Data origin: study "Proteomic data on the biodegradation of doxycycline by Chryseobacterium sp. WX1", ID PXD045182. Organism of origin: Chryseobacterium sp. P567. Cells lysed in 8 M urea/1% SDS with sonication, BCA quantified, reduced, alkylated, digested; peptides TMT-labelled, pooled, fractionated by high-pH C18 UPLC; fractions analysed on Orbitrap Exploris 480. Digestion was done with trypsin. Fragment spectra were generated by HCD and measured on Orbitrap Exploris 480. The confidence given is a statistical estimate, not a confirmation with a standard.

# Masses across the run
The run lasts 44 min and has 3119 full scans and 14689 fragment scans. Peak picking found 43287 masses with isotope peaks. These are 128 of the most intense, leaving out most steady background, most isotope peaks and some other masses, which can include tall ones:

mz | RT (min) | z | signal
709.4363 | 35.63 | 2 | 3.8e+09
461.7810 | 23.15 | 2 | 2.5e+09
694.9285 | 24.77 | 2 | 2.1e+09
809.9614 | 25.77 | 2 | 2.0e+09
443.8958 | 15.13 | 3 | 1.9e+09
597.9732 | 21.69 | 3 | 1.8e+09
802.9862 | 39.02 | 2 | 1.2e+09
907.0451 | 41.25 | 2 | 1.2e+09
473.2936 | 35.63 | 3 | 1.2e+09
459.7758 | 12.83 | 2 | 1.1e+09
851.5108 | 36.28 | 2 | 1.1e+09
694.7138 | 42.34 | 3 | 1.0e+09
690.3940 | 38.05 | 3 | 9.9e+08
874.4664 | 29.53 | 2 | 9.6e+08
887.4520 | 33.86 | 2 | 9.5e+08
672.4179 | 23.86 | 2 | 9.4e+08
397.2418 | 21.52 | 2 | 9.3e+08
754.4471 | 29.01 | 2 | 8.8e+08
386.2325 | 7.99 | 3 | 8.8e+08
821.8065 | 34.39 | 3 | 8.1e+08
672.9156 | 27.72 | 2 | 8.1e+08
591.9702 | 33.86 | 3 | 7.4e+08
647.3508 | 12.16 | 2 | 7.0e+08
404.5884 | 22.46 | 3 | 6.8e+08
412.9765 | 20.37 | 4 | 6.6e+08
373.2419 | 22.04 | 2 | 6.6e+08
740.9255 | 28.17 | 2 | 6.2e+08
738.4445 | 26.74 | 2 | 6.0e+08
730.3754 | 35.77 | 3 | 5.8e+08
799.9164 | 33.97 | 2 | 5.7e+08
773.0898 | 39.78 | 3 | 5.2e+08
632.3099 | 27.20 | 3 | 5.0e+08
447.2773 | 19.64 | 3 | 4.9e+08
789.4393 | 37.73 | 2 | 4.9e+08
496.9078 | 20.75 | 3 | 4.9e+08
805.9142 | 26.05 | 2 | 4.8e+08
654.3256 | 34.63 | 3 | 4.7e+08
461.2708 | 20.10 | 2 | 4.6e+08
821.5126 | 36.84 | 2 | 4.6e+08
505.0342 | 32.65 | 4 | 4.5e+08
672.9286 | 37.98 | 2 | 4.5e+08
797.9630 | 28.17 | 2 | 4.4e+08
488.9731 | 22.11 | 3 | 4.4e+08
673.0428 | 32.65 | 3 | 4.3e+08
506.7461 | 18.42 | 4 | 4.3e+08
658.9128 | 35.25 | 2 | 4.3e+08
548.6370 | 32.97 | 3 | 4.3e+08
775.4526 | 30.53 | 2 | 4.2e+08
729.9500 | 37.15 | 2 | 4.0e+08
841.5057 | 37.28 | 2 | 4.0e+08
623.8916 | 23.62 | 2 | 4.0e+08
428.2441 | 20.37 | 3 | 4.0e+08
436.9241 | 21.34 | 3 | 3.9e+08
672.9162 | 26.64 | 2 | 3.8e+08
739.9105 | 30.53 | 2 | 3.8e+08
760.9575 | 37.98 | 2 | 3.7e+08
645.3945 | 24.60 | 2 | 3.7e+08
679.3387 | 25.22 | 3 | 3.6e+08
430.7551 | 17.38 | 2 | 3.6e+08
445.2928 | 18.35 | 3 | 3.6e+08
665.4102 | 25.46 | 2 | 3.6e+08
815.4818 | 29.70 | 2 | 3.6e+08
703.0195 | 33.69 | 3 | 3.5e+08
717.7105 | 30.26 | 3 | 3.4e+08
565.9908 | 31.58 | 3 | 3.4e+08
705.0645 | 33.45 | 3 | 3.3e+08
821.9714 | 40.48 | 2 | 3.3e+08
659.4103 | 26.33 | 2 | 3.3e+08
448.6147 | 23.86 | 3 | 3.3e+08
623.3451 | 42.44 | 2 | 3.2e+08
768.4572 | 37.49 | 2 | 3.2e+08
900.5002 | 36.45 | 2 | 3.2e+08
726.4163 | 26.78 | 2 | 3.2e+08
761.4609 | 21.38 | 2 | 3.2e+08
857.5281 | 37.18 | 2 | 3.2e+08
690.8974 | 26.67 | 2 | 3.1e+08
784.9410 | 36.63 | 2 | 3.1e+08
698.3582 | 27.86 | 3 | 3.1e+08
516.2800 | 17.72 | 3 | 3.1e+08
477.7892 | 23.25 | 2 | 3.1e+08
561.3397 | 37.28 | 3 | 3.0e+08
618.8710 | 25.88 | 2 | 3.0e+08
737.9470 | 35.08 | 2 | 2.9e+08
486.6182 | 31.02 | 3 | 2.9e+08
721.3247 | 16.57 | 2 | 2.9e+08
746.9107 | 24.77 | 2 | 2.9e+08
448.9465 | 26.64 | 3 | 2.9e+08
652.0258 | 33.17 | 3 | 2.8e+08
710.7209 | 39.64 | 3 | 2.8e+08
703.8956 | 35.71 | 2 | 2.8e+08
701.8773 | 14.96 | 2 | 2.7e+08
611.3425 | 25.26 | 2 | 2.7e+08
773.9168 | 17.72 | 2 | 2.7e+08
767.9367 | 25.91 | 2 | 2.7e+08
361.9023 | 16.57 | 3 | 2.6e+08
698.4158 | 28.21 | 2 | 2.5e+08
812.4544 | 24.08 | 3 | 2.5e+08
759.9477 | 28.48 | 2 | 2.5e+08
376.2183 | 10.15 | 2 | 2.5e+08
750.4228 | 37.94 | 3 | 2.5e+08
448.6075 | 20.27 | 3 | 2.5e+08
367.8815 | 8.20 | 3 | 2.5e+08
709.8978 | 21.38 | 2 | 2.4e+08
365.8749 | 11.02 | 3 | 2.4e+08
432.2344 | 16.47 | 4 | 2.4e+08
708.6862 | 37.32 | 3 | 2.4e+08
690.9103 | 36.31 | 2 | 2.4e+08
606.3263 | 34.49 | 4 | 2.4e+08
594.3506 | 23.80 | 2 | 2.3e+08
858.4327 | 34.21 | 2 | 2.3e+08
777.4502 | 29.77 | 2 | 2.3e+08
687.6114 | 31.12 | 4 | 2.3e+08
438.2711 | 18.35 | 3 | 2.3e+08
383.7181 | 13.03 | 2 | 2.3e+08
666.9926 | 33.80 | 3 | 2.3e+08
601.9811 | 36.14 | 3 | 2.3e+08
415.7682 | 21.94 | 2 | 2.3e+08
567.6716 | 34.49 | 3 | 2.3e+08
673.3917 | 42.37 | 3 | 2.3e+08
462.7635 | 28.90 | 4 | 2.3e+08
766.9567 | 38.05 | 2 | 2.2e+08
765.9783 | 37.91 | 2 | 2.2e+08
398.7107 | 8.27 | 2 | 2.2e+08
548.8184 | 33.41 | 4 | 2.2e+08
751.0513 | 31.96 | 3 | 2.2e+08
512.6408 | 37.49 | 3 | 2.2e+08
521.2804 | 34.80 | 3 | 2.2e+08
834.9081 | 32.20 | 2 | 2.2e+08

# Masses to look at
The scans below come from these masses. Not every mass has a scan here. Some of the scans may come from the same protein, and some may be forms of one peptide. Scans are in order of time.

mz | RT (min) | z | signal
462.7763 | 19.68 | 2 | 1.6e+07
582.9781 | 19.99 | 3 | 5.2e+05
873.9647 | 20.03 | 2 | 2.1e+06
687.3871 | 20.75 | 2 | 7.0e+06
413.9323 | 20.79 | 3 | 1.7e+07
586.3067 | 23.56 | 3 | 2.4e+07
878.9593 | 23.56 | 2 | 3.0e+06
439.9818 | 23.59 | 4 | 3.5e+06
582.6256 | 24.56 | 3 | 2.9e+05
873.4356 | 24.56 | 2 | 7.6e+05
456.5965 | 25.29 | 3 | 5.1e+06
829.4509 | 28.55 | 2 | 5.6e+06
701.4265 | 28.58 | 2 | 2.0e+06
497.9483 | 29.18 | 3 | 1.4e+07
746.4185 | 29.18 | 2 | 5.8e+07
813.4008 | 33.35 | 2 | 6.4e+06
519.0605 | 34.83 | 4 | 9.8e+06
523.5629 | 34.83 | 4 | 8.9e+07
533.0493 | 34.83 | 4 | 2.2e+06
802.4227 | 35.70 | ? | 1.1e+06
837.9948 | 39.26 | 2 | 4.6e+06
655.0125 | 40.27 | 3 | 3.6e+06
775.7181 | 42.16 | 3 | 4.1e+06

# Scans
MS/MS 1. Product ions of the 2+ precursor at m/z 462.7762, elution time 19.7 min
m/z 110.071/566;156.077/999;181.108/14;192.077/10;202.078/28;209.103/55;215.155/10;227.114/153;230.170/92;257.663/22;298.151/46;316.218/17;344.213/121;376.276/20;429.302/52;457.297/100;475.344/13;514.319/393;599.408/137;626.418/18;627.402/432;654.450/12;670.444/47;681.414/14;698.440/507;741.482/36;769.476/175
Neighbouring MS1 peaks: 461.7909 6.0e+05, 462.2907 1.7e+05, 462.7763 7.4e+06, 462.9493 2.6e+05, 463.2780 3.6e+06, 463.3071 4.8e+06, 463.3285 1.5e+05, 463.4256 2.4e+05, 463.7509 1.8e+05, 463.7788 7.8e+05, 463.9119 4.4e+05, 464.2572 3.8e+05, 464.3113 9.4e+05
Identified fragments:
156.077	y1
110.071	Imm-H
698.440	b5
627.402	b4
514.319	b3
769.476	b6
227.114	y2
599.408	a4
344.213	b1
457.297	b2
230.170	intact tag
209.103	y2-H2O
429.302	a2
670.444	a5
298.151	y3
741.482	a6
316.218	a1
681.414	b5-NH3
Suggested sequence: [+229.1629]-NIGIAAH - near certain
Protein: Elongation factor G (fusA, A0A0N0ZTG8, Chryseobacterium indologenes)

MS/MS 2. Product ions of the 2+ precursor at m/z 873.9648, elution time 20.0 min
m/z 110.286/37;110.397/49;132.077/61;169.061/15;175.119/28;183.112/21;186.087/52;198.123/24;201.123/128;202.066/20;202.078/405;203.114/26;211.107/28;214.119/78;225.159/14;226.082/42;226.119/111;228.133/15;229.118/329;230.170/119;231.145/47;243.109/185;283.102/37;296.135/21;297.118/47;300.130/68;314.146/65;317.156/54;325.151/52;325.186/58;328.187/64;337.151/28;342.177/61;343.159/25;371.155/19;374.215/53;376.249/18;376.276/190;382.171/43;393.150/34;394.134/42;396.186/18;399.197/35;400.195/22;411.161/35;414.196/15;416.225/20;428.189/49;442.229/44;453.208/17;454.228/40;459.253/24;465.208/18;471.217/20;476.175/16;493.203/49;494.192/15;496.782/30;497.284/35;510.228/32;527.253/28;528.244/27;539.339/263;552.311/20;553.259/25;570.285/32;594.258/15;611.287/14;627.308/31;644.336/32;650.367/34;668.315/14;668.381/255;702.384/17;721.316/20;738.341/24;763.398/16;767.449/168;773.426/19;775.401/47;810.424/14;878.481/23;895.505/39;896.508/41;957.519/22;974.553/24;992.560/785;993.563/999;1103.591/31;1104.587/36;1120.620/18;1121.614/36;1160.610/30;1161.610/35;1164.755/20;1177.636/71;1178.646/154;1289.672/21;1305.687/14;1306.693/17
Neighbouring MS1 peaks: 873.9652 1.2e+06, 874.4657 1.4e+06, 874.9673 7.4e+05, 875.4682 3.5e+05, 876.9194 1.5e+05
Identified fragments:
992.560	y6
229.118	b2
539.339	y2
668.381	y3
376.276	y1
767.449	y4
201.123	a2
230.170	intact tag
1177.636	y8
300.130	NQG internal
314.146	QGQ internal
328.187	b3
342.177	VNQ internal
325.186	PQV internal
325.151	EVN-H2O internal
428.189	NQGQ internal
442.229	b4
896.508	y5 13C
454.228	PQVE internal
895.505	y5
1104.587	y7-NH3 13C
399.197	VNQG internal
1161.610	y8-NH3 13C
497.284	y6++ 13C
650.367	y3-H2O
570.285	b5
1103.591	y7-NH3
627.308	b6
1160.610	y8-NH3
496.782	y6++
211.107	b2-H2O
343.159	EVN internal
553.259	b5-NH3
974.553	y6-H2O
738.341	b7-NH3
878.481	y5-NH3
471.217	EVNQ internal
1120.620	y7
1306.693	y9 13C
1305.687	y9
Suggested sequence: VEVNQGQPQVEYK[+229.1629] - near certain
Protein: Elongation factor G (fusA, A0A0N0ZTG8, Chryseobacterium indologenes)

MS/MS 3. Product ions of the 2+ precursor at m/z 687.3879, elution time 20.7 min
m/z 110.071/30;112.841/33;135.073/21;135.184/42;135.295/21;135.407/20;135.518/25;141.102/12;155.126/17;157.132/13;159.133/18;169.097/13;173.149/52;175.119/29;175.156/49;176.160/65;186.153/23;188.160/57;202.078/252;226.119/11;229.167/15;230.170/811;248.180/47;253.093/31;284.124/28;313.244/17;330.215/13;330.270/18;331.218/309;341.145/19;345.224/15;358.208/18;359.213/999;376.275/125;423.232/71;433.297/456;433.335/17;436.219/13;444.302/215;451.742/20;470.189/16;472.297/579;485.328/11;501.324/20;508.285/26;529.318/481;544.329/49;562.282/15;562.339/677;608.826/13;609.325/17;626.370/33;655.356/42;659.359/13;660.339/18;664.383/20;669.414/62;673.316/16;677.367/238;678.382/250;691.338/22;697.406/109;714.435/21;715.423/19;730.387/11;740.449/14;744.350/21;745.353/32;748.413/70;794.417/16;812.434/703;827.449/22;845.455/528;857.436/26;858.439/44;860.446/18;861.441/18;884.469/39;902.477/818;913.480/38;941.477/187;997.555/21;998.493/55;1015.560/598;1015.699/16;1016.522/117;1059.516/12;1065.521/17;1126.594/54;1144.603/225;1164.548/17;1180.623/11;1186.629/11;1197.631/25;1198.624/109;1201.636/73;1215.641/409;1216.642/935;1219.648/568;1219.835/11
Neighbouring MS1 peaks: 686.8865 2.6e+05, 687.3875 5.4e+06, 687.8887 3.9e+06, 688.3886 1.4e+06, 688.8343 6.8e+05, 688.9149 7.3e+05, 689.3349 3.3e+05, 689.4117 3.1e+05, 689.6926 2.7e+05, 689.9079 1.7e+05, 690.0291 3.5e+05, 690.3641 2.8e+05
Identified fragments:
359.213	b1
902.477	y7
230.170	intact tag
812.434	b6
562.339	y3
1015.560	y8
472.297	b2
845.455	y6
529.318	b3
433.297	y2
331.218	a1
678.382	p-H2O++
677.367	y4
444.302	a2
941.477	b7
376.275	y1
697.406	b5
423.232	y6++
669.414	a5
998.493	b8
544.329	y3-H2O
884.469	y7-H2O
913.480	a7
626.370	b4
284.124	PAD internal
508.285	y8++
827.449	y6-H2O
997.555	y8-H2O
501.324	a3
451.742	y7++
341.145	GPAD internal
660.339	y4-NH3
794.417	b6-H2O
470.189	PADEG internal
659.359	y4-H2O
169.097	PA internal
141.102	PA-CO internal
226.119	GPA internal
730.387	y5-H2O
Suggested sequence: [+229.1629]-ELGPADEGK[+229.1629] - toss-up; or [+229.1629]-EIGPADEGK[+229.1629] - toss-up
Protein: Elongation factor G (fusA, A0A0N0ZTG8, Chryseobacterium indologenes)

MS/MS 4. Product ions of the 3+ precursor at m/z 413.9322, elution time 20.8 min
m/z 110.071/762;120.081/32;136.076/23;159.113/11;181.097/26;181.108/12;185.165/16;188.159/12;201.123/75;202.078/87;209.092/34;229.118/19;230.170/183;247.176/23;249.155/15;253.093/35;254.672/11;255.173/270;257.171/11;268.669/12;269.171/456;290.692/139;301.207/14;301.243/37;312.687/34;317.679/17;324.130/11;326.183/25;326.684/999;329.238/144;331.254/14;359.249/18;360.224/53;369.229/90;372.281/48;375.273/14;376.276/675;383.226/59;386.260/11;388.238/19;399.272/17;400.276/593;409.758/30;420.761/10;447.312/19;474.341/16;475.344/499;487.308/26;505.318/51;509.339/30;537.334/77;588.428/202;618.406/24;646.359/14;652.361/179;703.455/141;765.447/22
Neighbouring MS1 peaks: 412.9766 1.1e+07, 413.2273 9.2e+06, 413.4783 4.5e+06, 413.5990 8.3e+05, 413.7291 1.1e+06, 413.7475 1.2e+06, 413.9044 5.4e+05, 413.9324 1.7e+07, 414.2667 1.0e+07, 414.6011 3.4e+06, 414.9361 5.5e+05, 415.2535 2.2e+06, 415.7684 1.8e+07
Identified fragments:
326.684	b4++
110.071	Imm-H
376.276	y1
400.276	b2
475.344	y2
269.171	b3++
588.428	y3
230.170	intact tag
652.361	b4
329.238	b1
703.455	y4
537.334	b3
201.123	DL-CO internal
383.226	b5++
372.281	a2
301.243	a1
253.093	HD internal
509.339	a3
765.447	b5
229.118	DL internal
359.249	y1-NH3
317.679	b4-H2O++
324.130	AHD internal
420.761	y5++
Suggested sequence: [+229.1629]-VAHDLVK[+229.1629] - near certain
Protein: ROK family protein (EU348_17805, A0A411DRG3, Chryseobacterium indologenes)

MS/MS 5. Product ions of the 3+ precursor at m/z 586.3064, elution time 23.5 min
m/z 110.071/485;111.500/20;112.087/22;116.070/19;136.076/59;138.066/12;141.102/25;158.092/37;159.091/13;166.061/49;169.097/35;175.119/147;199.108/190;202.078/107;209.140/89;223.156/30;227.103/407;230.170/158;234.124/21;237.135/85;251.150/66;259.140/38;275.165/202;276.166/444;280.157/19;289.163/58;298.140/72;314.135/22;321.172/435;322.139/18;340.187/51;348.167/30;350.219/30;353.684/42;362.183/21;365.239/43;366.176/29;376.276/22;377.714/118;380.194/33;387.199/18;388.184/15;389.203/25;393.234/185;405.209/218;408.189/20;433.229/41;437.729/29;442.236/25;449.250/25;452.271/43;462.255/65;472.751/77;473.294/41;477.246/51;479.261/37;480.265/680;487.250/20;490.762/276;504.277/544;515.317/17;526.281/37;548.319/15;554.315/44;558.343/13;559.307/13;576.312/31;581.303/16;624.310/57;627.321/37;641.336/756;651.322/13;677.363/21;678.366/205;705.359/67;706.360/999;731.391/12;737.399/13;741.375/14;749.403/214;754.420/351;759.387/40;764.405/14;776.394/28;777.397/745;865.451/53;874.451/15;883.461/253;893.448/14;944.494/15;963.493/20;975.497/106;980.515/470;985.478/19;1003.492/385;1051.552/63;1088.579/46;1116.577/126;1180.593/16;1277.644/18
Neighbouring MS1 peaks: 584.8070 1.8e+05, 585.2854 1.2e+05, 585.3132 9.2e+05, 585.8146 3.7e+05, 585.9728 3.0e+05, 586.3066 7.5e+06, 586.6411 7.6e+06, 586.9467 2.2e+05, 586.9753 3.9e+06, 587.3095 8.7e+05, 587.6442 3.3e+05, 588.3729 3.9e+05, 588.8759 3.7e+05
Identified fragments:
706.360	b4
641.336	y5
777.397	b5
480.265	b2
504.277	y4
110.071	Imm-H
980.515	y8
276.166	y2
321.172	y5++
227.103	PE internal
1003.492	b7
754.420	y6
490.762	y8++
883.461	y7
405.209	y3
749.403	a5
678.366	a4
199.108	PE-CO internal
393.234	b1
230.170	intact tag
175.119	y1
1116.577	b8
377.714	y6++
975.497	a7
209.140	HV-CO internal
237.135	HV internal
298.140	PEA internal
705.359	PEIHVE internal
251.150	IH internal
462.255	b2-H2O
1051.552	y9
136.076	Imm-Y
624.310	y5-NH3
865.451	y7-H2O
477.246	PEIH internal
340.187	PEI internal
1088.579	a8
365.239	a1
452.271	a2
433.229	y7-H2O++
759.387	b5-H2O
259.140	y2-NH3
627.321	b9++
158.092	y1-NH3
479.261	EIHV internal
526.281	y9++
169.097	AP internal
380.194	EIH internal
576.312	PEIHV internal
223.156	IH-CO internal
350.219	IHV internal
348.167	HVE-H2O internal
366.176	HVE internal
442.236	y7++
141.102	AP-CO internal
112.087	Imm-R-NH3
314.135	SPE internal
362.183	EIH-H2O internal
487.250	y4-NH3
963.493	y8-NH3
985.478	b7-H2O
387.199	y3-H2O
1277.644	y11
1180.593	y10
874.451	b6
388.184	y3-NH3
741.375	b11++
737.399	y6-NH3
559.307	b3-H2O
Suggested sequence: [+229.1629]-YSPEAPEIHVETR - near certain
Protein: histidine kinase (EU348_17770, A0A411DRG4, Chryseobacterium indologenes)

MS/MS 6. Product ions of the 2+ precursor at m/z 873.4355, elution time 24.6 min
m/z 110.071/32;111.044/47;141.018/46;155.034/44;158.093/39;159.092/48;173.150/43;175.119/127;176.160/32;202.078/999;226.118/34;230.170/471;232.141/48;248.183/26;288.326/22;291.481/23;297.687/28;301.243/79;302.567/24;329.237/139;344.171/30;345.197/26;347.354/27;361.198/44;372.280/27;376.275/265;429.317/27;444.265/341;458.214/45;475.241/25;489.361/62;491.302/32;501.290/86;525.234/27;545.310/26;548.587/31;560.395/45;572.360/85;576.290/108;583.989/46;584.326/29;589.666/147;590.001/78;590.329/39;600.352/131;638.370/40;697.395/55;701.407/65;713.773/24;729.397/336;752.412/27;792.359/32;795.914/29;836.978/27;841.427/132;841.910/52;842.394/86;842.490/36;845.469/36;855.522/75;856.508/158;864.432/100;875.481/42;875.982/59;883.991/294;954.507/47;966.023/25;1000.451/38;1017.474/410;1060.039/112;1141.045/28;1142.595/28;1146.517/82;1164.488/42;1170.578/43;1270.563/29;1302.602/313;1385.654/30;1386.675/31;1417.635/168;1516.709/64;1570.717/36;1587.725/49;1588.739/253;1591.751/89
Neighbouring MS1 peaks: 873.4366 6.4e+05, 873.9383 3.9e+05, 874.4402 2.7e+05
Identified fragments:
230.170	intact tag
1017.474	y8
444.265	b2
729.397	b5
1302.602	y11
1417.635	y12
329.237	b1
600.352	b4
175.119	y1
576.290	y4
864.432	p-H2O++
501.290	b3
572.360	a4
1146.517	y9
301.243	a1
701.407	a5
159.092	Imm-W
954.507	b7
458.214	y3-NH3
361.198	y2
1170.578	b9
158.093	y1-NH3
1000.451	y8-NH3
792.359	y6
344.171	y2-NH3
1142.595	a9
475.241	y3
Suggested sequence: [+229.1629]-VDGVEPQSETNWR - near certain
Protein: Elongation factor G (fusA, A0A0N0ZTG8, Chryseobacterium indologenes)

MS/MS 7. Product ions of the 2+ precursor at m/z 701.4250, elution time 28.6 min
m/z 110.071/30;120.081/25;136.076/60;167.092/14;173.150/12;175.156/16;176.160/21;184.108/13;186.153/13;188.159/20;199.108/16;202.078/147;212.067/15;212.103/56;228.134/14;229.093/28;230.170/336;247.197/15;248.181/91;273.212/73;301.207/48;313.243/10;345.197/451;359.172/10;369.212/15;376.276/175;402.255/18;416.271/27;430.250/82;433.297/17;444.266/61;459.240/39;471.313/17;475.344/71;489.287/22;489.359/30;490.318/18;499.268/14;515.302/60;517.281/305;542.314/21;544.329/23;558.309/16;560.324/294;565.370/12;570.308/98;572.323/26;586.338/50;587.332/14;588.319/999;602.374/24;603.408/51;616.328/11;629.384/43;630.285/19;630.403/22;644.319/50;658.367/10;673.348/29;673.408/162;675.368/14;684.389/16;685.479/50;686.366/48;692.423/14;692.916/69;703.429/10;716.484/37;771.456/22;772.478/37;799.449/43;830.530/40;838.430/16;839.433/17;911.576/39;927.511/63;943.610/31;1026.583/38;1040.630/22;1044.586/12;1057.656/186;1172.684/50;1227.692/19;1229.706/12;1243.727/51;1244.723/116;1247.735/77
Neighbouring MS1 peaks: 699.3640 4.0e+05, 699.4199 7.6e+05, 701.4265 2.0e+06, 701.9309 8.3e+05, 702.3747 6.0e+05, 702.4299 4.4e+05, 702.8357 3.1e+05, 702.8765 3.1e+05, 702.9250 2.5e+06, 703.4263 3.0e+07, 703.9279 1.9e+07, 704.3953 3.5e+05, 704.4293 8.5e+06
Identified fragments:
345.197	b1
230.170	intact tag
1057.656	y7
376.276	y1
475.344	y2
692.916	p-NH3++
927.511	b6
603.408	y3
686.366	b4
799.449	b5
830.530	y5
459.240	b2
1026.583	b7
716.484	y4
943.610	y6
572.323	b3
544.329	a3
771.456	a5
1040.630	y7-NH3
692.423	p-H2O++
Suggested sequence: [+229.1629]-N[+0.9840]NINLQVK[+229.1629] - near certain
Protein: ROK family protein (EU348_17805, A0A411DRG3, Chryseobacterium indologenes)

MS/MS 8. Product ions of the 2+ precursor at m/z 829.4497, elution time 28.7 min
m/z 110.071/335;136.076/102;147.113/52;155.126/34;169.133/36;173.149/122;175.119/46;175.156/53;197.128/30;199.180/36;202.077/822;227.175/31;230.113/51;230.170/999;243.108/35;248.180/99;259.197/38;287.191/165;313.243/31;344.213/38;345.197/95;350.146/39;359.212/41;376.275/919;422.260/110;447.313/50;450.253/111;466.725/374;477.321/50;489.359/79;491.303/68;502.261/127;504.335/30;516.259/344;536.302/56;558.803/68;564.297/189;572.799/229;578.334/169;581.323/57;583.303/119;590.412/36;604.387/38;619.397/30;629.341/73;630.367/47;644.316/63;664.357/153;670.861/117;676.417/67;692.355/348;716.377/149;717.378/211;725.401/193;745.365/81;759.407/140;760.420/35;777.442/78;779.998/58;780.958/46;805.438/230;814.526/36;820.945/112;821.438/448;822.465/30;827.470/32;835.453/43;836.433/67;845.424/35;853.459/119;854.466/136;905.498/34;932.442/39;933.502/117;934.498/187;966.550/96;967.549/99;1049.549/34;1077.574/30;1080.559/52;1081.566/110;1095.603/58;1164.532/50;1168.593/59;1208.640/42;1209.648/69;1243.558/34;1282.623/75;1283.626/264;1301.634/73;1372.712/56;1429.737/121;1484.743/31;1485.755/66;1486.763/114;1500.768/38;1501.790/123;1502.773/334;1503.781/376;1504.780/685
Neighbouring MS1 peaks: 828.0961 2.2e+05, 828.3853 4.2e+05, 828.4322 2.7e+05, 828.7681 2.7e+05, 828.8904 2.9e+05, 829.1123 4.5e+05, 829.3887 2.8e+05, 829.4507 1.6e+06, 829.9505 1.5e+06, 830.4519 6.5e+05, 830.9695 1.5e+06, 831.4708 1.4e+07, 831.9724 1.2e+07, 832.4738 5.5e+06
Identified fragments:
230.170	intact tag
376.275	y1
692.355	b4
805.438	b5
725.401	y4
564.297	b3
578.334	y3
287.191	b1
664.357	a4
853.459	y5
933.502	b6
450.253	b2
422.260	a2
136.076	Imm-Y
967.549	y6 13C
966.550	y6
777.442	a5
1282.623	b9
491.303	y2
836.433	y5-NH3
536.302	a3
1080.559	b7
835.453	y5-H2O
1208.640	y8
259.197	a1
905.498	a6
1077.574	y7-NH3
Suggested sequence: [+229.1629]-GYNQIQFSDK[+229.1629] - near certain
Protein: Uncharacterized protein (EG352_13240, A0A1Z3W5A7, Chryseobacterium indologenes)

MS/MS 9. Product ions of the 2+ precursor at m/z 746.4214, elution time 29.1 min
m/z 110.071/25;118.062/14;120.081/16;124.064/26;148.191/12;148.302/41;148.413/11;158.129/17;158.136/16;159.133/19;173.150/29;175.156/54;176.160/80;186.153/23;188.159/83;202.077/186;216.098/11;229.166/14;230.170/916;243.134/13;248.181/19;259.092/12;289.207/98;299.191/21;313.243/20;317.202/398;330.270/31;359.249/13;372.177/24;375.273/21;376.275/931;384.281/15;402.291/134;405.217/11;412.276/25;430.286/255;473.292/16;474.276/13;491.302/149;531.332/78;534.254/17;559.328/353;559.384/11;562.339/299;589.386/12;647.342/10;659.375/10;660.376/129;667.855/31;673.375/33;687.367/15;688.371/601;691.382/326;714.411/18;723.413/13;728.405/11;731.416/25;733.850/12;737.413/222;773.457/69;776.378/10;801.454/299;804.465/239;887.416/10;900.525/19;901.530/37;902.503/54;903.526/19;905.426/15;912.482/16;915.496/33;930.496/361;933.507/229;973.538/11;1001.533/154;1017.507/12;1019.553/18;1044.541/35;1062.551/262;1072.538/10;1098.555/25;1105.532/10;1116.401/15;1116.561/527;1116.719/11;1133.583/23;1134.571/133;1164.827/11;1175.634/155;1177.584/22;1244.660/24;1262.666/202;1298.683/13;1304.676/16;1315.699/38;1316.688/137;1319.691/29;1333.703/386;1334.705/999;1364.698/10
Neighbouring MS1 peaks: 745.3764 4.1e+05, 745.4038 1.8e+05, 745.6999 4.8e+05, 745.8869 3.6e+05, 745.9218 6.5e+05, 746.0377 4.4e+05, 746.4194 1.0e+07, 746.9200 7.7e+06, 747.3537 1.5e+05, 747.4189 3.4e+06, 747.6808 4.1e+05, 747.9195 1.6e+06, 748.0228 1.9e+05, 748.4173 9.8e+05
Identified fragments:
376.275	y1
230.170	intact tag
688.371	b4
1116.561	b8
317.202	b1
930.496	b6
559.328	b3
691.382	y4
562.339	y3
801.454	b5
1062.551	y7
430.286	b2
804.465	y5
933.507	y6
737.413	p-H2O++
1175.634	y8
1001.533	b7
491.302	y2
402.291	a2
660.376	a4
289.207	a1
531.332	a3
773.457	a5
902.503	a6
1044.541	y7-H2O
673.375	y4-H2O
915.496	y6-H2O
1098.555	b8-H2O
412.276	b2-H2O
372.177	IEE internal
912.482	b6-H2O
473.292	y2-H2O
474.276	y2-NH3
243.134	IE internal
359.249	y1-NH3
259.092	EE internal
973.538	a7
Suggested sequence: [+229.1629]-SIEEIEADK[+229.1629] - near certain
Protein: histidine kinase (EU348_17770, A0A411DRG4, Chryseobacterium indologenes)

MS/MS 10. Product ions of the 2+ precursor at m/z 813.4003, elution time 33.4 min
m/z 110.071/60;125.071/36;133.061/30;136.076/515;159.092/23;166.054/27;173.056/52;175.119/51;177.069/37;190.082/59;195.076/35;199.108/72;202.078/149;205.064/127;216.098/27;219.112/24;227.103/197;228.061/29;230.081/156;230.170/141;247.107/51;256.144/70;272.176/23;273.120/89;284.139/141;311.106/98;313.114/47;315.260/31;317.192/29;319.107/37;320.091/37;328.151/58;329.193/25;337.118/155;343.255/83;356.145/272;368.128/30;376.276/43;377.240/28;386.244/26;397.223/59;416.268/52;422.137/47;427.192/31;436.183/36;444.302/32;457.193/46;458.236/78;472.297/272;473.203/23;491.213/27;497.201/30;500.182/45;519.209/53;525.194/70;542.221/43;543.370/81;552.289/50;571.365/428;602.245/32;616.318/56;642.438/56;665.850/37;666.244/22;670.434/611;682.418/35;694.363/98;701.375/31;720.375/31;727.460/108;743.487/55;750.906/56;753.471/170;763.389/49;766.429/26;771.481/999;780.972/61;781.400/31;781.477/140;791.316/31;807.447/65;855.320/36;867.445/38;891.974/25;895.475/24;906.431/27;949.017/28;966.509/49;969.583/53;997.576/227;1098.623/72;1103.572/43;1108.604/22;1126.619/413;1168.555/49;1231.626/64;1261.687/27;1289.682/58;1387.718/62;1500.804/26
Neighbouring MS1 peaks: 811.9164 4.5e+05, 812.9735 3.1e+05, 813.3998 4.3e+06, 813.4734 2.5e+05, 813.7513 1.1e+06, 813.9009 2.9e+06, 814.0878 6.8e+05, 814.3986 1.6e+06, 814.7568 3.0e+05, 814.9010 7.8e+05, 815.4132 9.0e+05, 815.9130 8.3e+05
Identified fragments:
771.481	b5
670.434	b4
136.076	Imm-Y
571.365	b3
1126.619	b8
356.145	PEE internal
472.297	b2
997.576	b7
227.103	PE internal
753.471	b5-H2O
337.118	y3
230.170	intact tag
205.064	M[+15.9949]G internal
311.106	YM[+15.9949] internal
273.120	y3-CH4SO
343.255	b1
543.370	a3
199.108	TP internal
1098.623	a8
190.082	y2
1289.682	b9
328.151	TPE internal
642.438	a4
743.487	a5
519.209	PEEY internal
969.583	a7
173.056	y2-NH3
457.193	TPEE internal
500.182	y4
319.107	y3-H2O
177.069	M[+15.9949]G-CO internal
320.091	y3-NH3
436.183	y4-CH4SO
855.320	y7
444.302	a2
791.316	y7-CH4SO
781.400	p-CH4SO++
315.260	a1
368.128	YM[+15.9949]G internal
133.061	y1
1261.687	a9
1108.604	b8-H2O
666.244	PEEYM[+15.9949] internal
Suggested sequence: [+229.1629]-LEVVTPEEYM[+15.9949]GN - near certain
Protein: Elongation factor G (fusA, A0A0N0ZTG8, Chryseobacterium indologenes)

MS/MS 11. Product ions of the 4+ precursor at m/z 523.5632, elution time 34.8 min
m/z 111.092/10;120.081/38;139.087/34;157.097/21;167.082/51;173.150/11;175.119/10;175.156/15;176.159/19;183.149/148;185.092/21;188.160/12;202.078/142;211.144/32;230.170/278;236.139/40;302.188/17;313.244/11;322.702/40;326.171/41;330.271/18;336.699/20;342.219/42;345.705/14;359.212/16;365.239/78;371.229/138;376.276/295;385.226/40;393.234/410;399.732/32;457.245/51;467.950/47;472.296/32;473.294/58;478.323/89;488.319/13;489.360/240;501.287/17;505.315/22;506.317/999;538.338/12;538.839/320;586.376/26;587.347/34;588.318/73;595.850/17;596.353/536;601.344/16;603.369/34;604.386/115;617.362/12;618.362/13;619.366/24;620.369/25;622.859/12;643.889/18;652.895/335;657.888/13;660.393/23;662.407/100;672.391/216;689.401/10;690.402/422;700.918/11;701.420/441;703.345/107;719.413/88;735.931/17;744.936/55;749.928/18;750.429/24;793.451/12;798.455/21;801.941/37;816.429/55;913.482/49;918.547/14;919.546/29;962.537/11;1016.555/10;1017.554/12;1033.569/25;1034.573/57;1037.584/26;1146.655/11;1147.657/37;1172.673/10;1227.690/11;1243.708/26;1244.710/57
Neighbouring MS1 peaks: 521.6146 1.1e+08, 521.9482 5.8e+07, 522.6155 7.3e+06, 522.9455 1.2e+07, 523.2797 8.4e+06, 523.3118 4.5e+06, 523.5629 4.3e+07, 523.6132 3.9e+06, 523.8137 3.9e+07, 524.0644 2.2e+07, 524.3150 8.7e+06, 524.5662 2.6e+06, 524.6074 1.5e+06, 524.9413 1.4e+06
Identified fragments:
506.317	b2
596.353	y6++
701.420	y8++
690.402	b4
393.234	b1
652.895	y7++
538.839	y5++
376.276	y1
230.170	intact tag
489.360	y2
672.391	b4-H2O
183.149	LP-CO internal
604.386	y3
703.345	DK[+229.1629]DD internal
662.407	a4
478.323	a2
719.413	y4
365.239	a1
588.318	DK[+229.1629]D internal
473.294	DK[+229.1629] internal
744.936	y9++
167.082	PS-H2O internal
913.482	PLDK[+229.1629]DD internal
467.950	y8+++
326.171	PLD internal
801.941	b10++
587.347	y6-H2O++
603.369	b3
211.144	LP internal
586.376	y3-H2O
798.455	PLDK[+229.1629]D internal
185.092	PS internal
157.097	PS-CO internal
643.889	y7-H2O++
735.931	y9-H2O++
Suggested sequence: [+229.1629]-YLPSPLDK[+229.1629]DDIK[+229.1629] - near certain
Protein: Elongation factor G (fusA, A0A0N0ZTG8, Chryseobacterium indologenes)

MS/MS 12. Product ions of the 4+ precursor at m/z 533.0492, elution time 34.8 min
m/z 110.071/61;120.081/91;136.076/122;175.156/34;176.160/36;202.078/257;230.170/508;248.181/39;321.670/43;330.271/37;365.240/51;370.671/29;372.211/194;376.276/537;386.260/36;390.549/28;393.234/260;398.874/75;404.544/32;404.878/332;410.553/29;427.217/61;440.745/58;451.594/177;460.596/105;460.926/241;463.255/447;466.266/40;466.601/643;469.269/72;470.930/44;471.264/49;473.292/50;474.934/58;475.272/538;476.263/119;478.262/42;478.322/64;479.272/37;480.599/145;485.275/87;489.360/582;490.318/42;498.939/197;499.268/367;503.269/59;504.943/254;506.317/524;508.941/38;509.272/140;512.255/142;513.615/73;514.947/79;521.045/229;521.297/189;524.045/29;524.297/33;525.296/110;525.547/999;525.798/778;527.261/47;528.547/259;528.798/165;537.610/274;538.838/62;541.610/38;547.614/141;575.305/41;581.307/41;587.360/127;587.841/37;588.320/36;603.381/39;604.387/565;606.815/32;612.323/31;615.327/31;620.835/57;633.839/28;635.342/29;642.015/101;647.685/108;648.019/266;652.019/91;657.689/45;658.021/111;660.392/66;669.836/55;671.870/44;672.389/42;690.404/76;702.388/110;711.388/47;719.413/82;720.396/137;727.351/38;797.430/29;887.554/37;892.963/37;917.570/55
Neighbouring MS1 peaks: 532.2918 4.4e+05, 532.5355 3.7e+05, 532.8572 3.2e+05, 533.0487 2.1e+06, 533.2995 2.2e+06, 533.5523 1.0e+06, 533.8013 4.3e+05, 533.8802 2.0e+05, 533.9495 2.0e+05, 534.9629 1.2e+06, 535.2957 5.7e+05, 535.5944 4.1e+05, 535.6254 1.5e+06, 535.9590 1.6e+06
Compared with scan 11, this peptide measures about 37.94 Da heavier. Recurring here: scan 11's b1, b2, b4, y1, y2, y3, y4 and y5++. Moved by the same mass, divided by the ion's charge: scan 11's y6++ to 615.327, y7++ to 671.870, y8++ to 720.396, y8+++ to 480.599.
Identified fragments:
489.360	y2
604.387	y3
376.276	y1
506.317	b2
230.170	intact tag
393.234	b1
528.547	p-H2O++++
528.798	p-NH3++++
480.599	y8+++
720.396	y8++
587.360	y3-NH3
136.076	Imm-Y
702.388	y4-NH3
719.413	y4
690.404	b4
478.322	a2
538.838	y5++
365.240	a1
711.388	y8-H2O++
671.870	y7++
672.389	b4-H2O
588.320	K[+229.1629]DD internal
606.815	y6-NH3++
615.327	y6++
410.553	y6+++
Suggested sequence: [+229.1629]-YLPSPLDK[+229.1629]DDIK[+229.1629] with a calcium ion in place of two protons (+37.947 Da); the site is not settled - very likely
Protein: Elongation factor G (fusA, A0A0N0ZTG8, Chryseobacterium indologenes)

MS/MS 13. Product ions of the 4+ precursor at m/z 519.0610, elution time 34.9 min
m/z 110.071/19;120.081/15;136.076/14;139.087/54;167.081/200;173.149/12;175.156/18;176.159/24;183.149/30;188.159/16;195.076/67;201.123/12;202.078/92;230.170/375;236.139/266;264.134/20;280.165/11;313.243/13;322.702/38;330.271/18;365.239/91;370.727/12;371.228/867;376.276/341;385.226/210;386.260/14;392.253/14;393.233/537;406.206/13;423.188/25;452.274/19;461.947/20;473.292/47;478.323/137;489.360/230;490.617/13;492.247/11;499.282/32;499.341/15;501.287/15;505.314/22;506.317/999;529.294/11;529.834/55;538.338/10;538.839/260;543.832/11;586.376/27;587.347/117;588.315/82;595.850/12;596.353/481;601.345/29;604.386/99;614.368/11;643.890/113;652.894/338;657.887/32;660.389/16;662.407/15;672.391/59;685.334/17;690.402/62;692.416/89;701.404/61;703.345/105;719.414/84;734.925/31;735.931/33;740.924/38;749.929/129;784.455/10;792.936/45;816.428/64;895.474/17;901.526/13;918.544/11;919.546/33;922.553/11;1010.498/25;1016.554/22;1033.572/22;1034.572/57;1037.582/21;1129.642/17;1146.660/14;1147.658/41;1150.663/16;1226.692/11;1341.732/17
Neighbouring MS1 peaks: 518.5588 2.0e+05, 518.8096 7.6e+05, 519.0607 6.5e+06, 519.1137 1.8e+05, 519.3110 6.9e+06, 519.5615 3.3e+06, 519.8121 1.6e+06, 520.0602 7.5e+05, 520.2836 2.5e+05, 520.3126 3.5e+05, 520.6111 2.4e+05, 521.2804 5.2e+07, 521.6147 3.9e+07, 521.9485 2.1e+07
Identified fragments: -
Suggested sequence: no peptide assigned

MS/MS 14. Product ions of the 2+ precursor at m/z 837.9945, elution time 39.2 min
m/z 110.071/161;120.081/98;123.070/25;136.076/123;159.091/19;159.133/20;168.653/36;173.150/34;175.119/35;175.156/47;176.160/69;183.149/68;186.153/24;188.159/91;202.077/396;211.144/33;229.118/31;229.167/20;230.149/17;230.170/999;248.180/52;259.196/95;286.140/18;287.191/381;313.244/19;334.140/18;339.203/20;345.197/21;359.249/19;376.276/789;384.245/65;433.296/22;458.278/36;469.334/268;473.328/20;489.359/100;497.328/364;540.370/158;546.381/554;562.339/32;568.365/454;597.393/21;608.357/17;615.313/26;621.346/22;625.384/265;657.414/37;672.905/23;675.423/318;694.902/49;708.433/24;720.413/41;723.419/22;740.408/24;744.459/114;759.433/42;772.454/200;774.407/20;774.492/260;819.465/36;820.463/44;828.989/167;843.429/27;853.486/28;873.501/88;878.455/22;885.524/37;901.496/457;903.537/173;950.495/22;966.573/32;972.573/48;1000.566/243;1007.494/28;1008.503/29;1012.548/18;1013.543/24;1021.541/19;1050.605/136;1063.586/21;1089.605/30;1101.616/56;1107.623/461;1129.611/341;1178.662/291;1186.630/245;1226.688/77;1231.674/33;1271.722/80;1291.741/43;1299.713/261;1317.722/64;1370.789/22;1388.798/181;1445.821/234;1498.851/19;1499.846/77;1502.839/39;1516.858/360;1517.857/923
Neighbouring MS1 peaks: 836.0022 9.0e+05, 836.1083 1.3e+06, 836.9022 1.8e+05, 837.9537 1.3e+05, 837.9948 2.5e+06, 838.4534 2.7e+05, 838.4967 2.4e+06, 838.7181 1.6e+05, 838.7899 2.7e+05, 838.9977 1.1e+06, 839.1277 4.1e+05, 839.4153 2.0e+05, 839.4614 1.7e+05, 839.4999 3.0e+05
Identified fragments:
230.170	intact tag
376.276	y1
546.381	y3
1107.623	y8
901.496	b7
568.365	b4
287.191	b1
497.328	b3
1129.611	b9
675.423	y4
1178.662	y9
469.334	a3
625.384	b5
1299.713	b11
774.492	y5
1186.630	b10
1000.566	b8
772.454	b6
1388.798	y11
903.537	y6
828.989	p-H2O++
540.370	a4
1050.605	y7
744.459	a6
489.359	y2
120.081	Imm-F
259.196	a1
873.501	a7
1271.722	a11
183.149	PL-CO internal
384.245	b2
1101.616	a9
694.902	y11++
972.573	a8
1291.741	y10
885.524	y6-H2O
657.414	y4-H2O
211.144	PL internal
229.118	EV internal
1089.605	y8-H2O
615.313	PLAGFE internal
1370.789	y11-H2O
597.393	a5
339.203	PLAG internal
359.249	y1-NH3
286.140	VEG internal
334.140	GFE internal
Suggested sequence: [+229.1629]-GPLAGFEVEGIK[+229.1629] - near certain
Protein: Elongation factor G (fusA, A0A0N0ZTG8, Chryseobacterium indologenes)

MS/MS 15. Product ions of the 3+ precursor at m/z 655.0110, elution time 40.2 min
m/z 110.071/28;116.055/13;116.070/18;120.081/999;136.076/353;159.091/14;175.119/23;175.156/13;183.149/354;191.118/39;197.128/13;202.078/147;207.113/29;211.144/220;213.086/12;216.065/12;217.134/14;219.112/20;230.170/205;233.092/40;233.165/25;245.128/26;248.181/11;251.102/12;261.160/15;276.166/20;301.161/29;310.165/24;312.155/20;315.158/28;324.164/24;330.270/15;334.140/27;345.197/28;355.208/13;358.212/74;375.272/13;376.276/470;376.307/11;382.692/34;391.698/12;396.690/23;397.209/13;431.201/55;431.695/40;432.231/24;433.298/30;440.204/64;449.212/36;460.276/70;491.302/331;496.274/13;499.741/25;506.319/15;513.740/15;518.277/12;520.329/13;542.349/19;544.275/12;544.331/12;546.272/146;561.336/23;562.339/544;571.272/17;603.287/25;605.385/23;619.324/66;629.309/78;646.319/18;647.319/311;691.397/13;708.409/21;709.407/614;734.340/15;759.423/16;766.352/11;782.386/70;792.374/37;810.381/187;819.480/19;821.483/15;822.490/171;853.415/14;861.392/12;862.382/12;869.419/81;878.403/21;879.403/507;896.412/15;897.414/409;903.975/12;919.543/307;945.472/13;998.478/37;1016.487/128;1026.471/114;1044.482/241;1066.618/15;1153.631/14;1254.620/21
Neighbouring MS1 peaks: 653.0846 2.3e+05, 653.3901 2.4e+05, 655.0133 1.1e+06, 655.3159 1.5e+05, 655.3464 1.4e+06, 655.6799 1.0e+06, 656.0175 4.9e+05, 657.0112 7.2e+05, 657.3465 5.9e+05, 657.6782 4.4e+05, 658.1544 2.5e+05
Identified fragments:
120.081	Imm-F
709.407	y4
562.339	y3
879.403	b6-H2O
376.276	y1
897.414	b6
183.149	PL-CO internal
136.076	Imm-Y
491.302	y2
647.319	b4
919.543	y6
1044.482	b7
211.144	PL internal
230.170	intact tag
810.381	b5
822.490	y5
546.272	b3
1016.487	a7
1026.471	b7-H2O
869.419	a6
629.309	b4-H2O
358.212	FPL internal
460.276	y6++
782.386	a5
619.324	a4
233.092	YS-H2O internal
191.118	FA-CO internal
792.374	b5-H2O
345.197	b1
334.140	FAD internal
245.128	FP internal
233.165	LF-CO internal
432.231	b2
1254.620	b9
219.112	FA internal
261.160	LF internal
1066.618	y7
217.134	FP-CO internal
355.208	y4++
691.397	y4-H2O
518.277	a3
251.102	YS internal
544.331	y3-H2O
544.275	PLFAD internal
Suggested sequence: [+229.1629]-DSNTYSFPLFADK[+229.1629] - near certain
Protein: histidine kinase (EU348_17770, A0A411DRG4, Chryseobacterium indologenes)

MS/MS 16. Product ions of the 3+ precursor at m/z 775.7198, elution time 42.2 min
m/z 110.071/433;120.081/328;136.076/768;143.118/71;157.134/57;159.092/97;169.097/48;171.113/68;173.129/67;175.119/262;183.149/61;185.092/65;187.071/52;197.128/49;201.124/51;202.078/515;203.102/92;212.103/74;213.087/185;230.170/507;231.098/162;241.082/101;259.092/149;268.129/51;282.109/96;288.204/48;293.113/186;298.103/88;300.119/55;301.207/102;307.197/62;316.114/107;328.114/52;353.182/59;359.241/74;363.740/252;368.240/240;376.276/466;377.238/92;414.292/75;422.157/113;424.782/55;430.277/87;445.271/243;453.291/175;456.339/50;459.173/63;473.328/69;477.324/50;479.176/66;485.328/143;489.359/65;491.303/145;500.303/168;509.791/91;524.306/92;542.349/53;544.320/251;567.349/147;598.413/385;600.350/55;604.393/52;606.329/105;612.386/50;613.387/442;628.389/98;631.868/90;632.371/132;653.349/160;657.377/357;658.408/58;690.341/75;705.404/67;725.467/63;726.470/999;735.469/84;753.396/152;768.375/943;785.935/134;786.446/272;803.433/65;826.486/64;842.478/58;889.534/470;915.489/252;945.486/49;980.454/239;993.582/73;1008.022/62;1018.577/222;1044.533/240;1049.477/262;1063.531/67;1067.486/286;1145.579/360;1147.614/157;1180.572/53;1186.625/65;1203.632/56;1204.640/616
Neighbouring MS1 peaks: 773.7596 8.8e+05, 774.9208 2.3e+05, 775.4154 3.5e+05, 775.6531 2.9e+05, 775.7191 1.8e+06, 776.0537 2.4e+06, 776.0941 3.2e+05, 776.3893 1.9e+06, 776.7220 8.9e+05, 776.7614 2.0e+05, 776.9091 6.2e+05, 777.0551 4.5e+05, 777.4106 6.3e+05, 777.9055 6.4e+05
Identified fragments:
768.375	b4
230.170	intact tag
1145.579	y10
120.081	Imm-F
1067.486	b7
786.446	y7
175.119	y1
1049.477	b7-H2O
915.489	y8
544.320	y5
1044.533	y9
980.454	b6
653.349	b3
282.109	PDS-H2O internal
377.238	b1
524.306	b2
430.277	y4
359.241	y3
300.119	PDS internal
1180.572	b8
328.114	DPD internal
288.204	y2
Suggested sequence: [+229.1629]-FFEDPDSITEEEINAALR - near certain
Protein: Elongation factor G (fusA, A0A0N0ZTG8, Chryseobacterium indologenes)

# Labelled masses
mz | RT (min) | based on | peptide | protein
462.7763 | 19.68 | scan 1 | [+229.1629]-NIGIAAH | fusA
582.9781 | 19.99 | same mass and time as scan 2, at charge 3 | VEVNQGQPQVEYK[+229.1629] | fusA
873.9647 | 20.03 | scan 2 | VEVNQGQPQVEYK[+229.1629] | fusA
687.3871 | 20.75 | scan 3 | [+229.1629]-ELGPADEGK[+229.1629] (I or L uncertain) | fusA
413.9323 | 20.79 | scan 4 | [+229.1629]-VAHDLVK[+229.1629] | ROK family protein (A0A411DRG3)
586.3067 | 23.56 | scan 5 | [+229.1629]-YSPEAPEIHVETR | histidine kinase (A0A411DRG4)
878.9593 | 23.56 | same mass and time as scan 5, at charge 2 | [+229.1629]-YSPEAPEIHVETR | histidine kinase (A0A411DRG4)
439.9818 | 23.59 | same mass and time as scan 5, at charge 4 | [+229.1629]-YSPEAPEIHVETR | histidine kinase (A0A411DRG4)
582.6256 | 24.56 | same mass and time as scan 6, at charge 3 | [+229.1629]-VDGVEPQSETNWR | fusA
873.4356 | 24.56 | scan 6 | [+229.1629]-VDGVEPQSETNWR | fusA
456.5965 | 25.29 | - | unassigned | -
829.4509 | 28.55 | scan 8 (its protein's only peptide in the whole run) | [+229.1629]-GYNQIQFSDK[+229.1629] | Uncharacterized protein (A0A1Z3W5A7) (rests on one peptide)
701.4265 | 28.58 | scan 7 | [+229.1629]-N[+0.9840]NINLQVK[+229.1629] | ROK family protein (A0A411DRG3)
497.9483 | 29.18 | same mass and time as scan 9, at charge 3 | [+229.1629]-SIEEIEADK[+229.1629] | histidine kinase (A0A411DRG4)
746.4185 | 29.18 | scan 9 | [+229.1629]-SIEEIEADK[+229.1629] | histidine kinase (A0A411DRG4)
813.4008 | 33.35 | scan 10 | [+229.1629]-LEVVTPEEYM[+15.9949]GN | fusA
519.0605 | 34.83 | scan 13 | unassigned | -
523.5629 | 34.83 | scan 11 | [+229.1629]-YLPSPLDK[+229.1629]DDIK[+229.1629] | fusA
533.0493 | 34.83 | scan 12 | [+229.1629]-YLPSPLDK[+229.1629]DDIK[+229.1629] with a calcium ion in place of two protons (+37.947 Da); the site is not settled | fusA
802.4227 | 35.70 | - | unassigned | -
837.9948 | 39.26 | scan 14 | [+229.1629]-GPLAGFEVEGIK[+229.1629] | fusA
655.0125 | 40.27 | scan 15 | [+229.1629]-DSNTYSFPLFADK[+229.1629] | histidine kinase (A0A411DRG4)
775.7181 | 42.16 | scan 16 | [+229.1629]-FFEDPDSITEEEINAALR | fusA

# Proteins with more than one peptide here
- Scans 1, 2, 3, 6, 10, 11, 12, 14 and 16: 8 peptides of Elongation factor G (fusA, A0A0N0ZTG8, Chryseobacterium indologenes). These scans cover residues 10-16, 120-132, 241-258, 290-301, 483-495, 524-532, 565-576 and 620-631 of its 705 residues.
- Scans 4 and 7: 2 peptides of ROK family protein (EU348_17805, A0A411DRG3, Chryseobacterium indologenes). These scans cover residues 56-62 and 257-264 of its 286 residues.
- Scans 5, 9 and 15: 3 peptides of histidine kinase (EU348_17770, A0A411DRG4, Chryseobacterium indologenes). These scans cover residues 53-61, 221-233 and 422-434 of its 514 residues.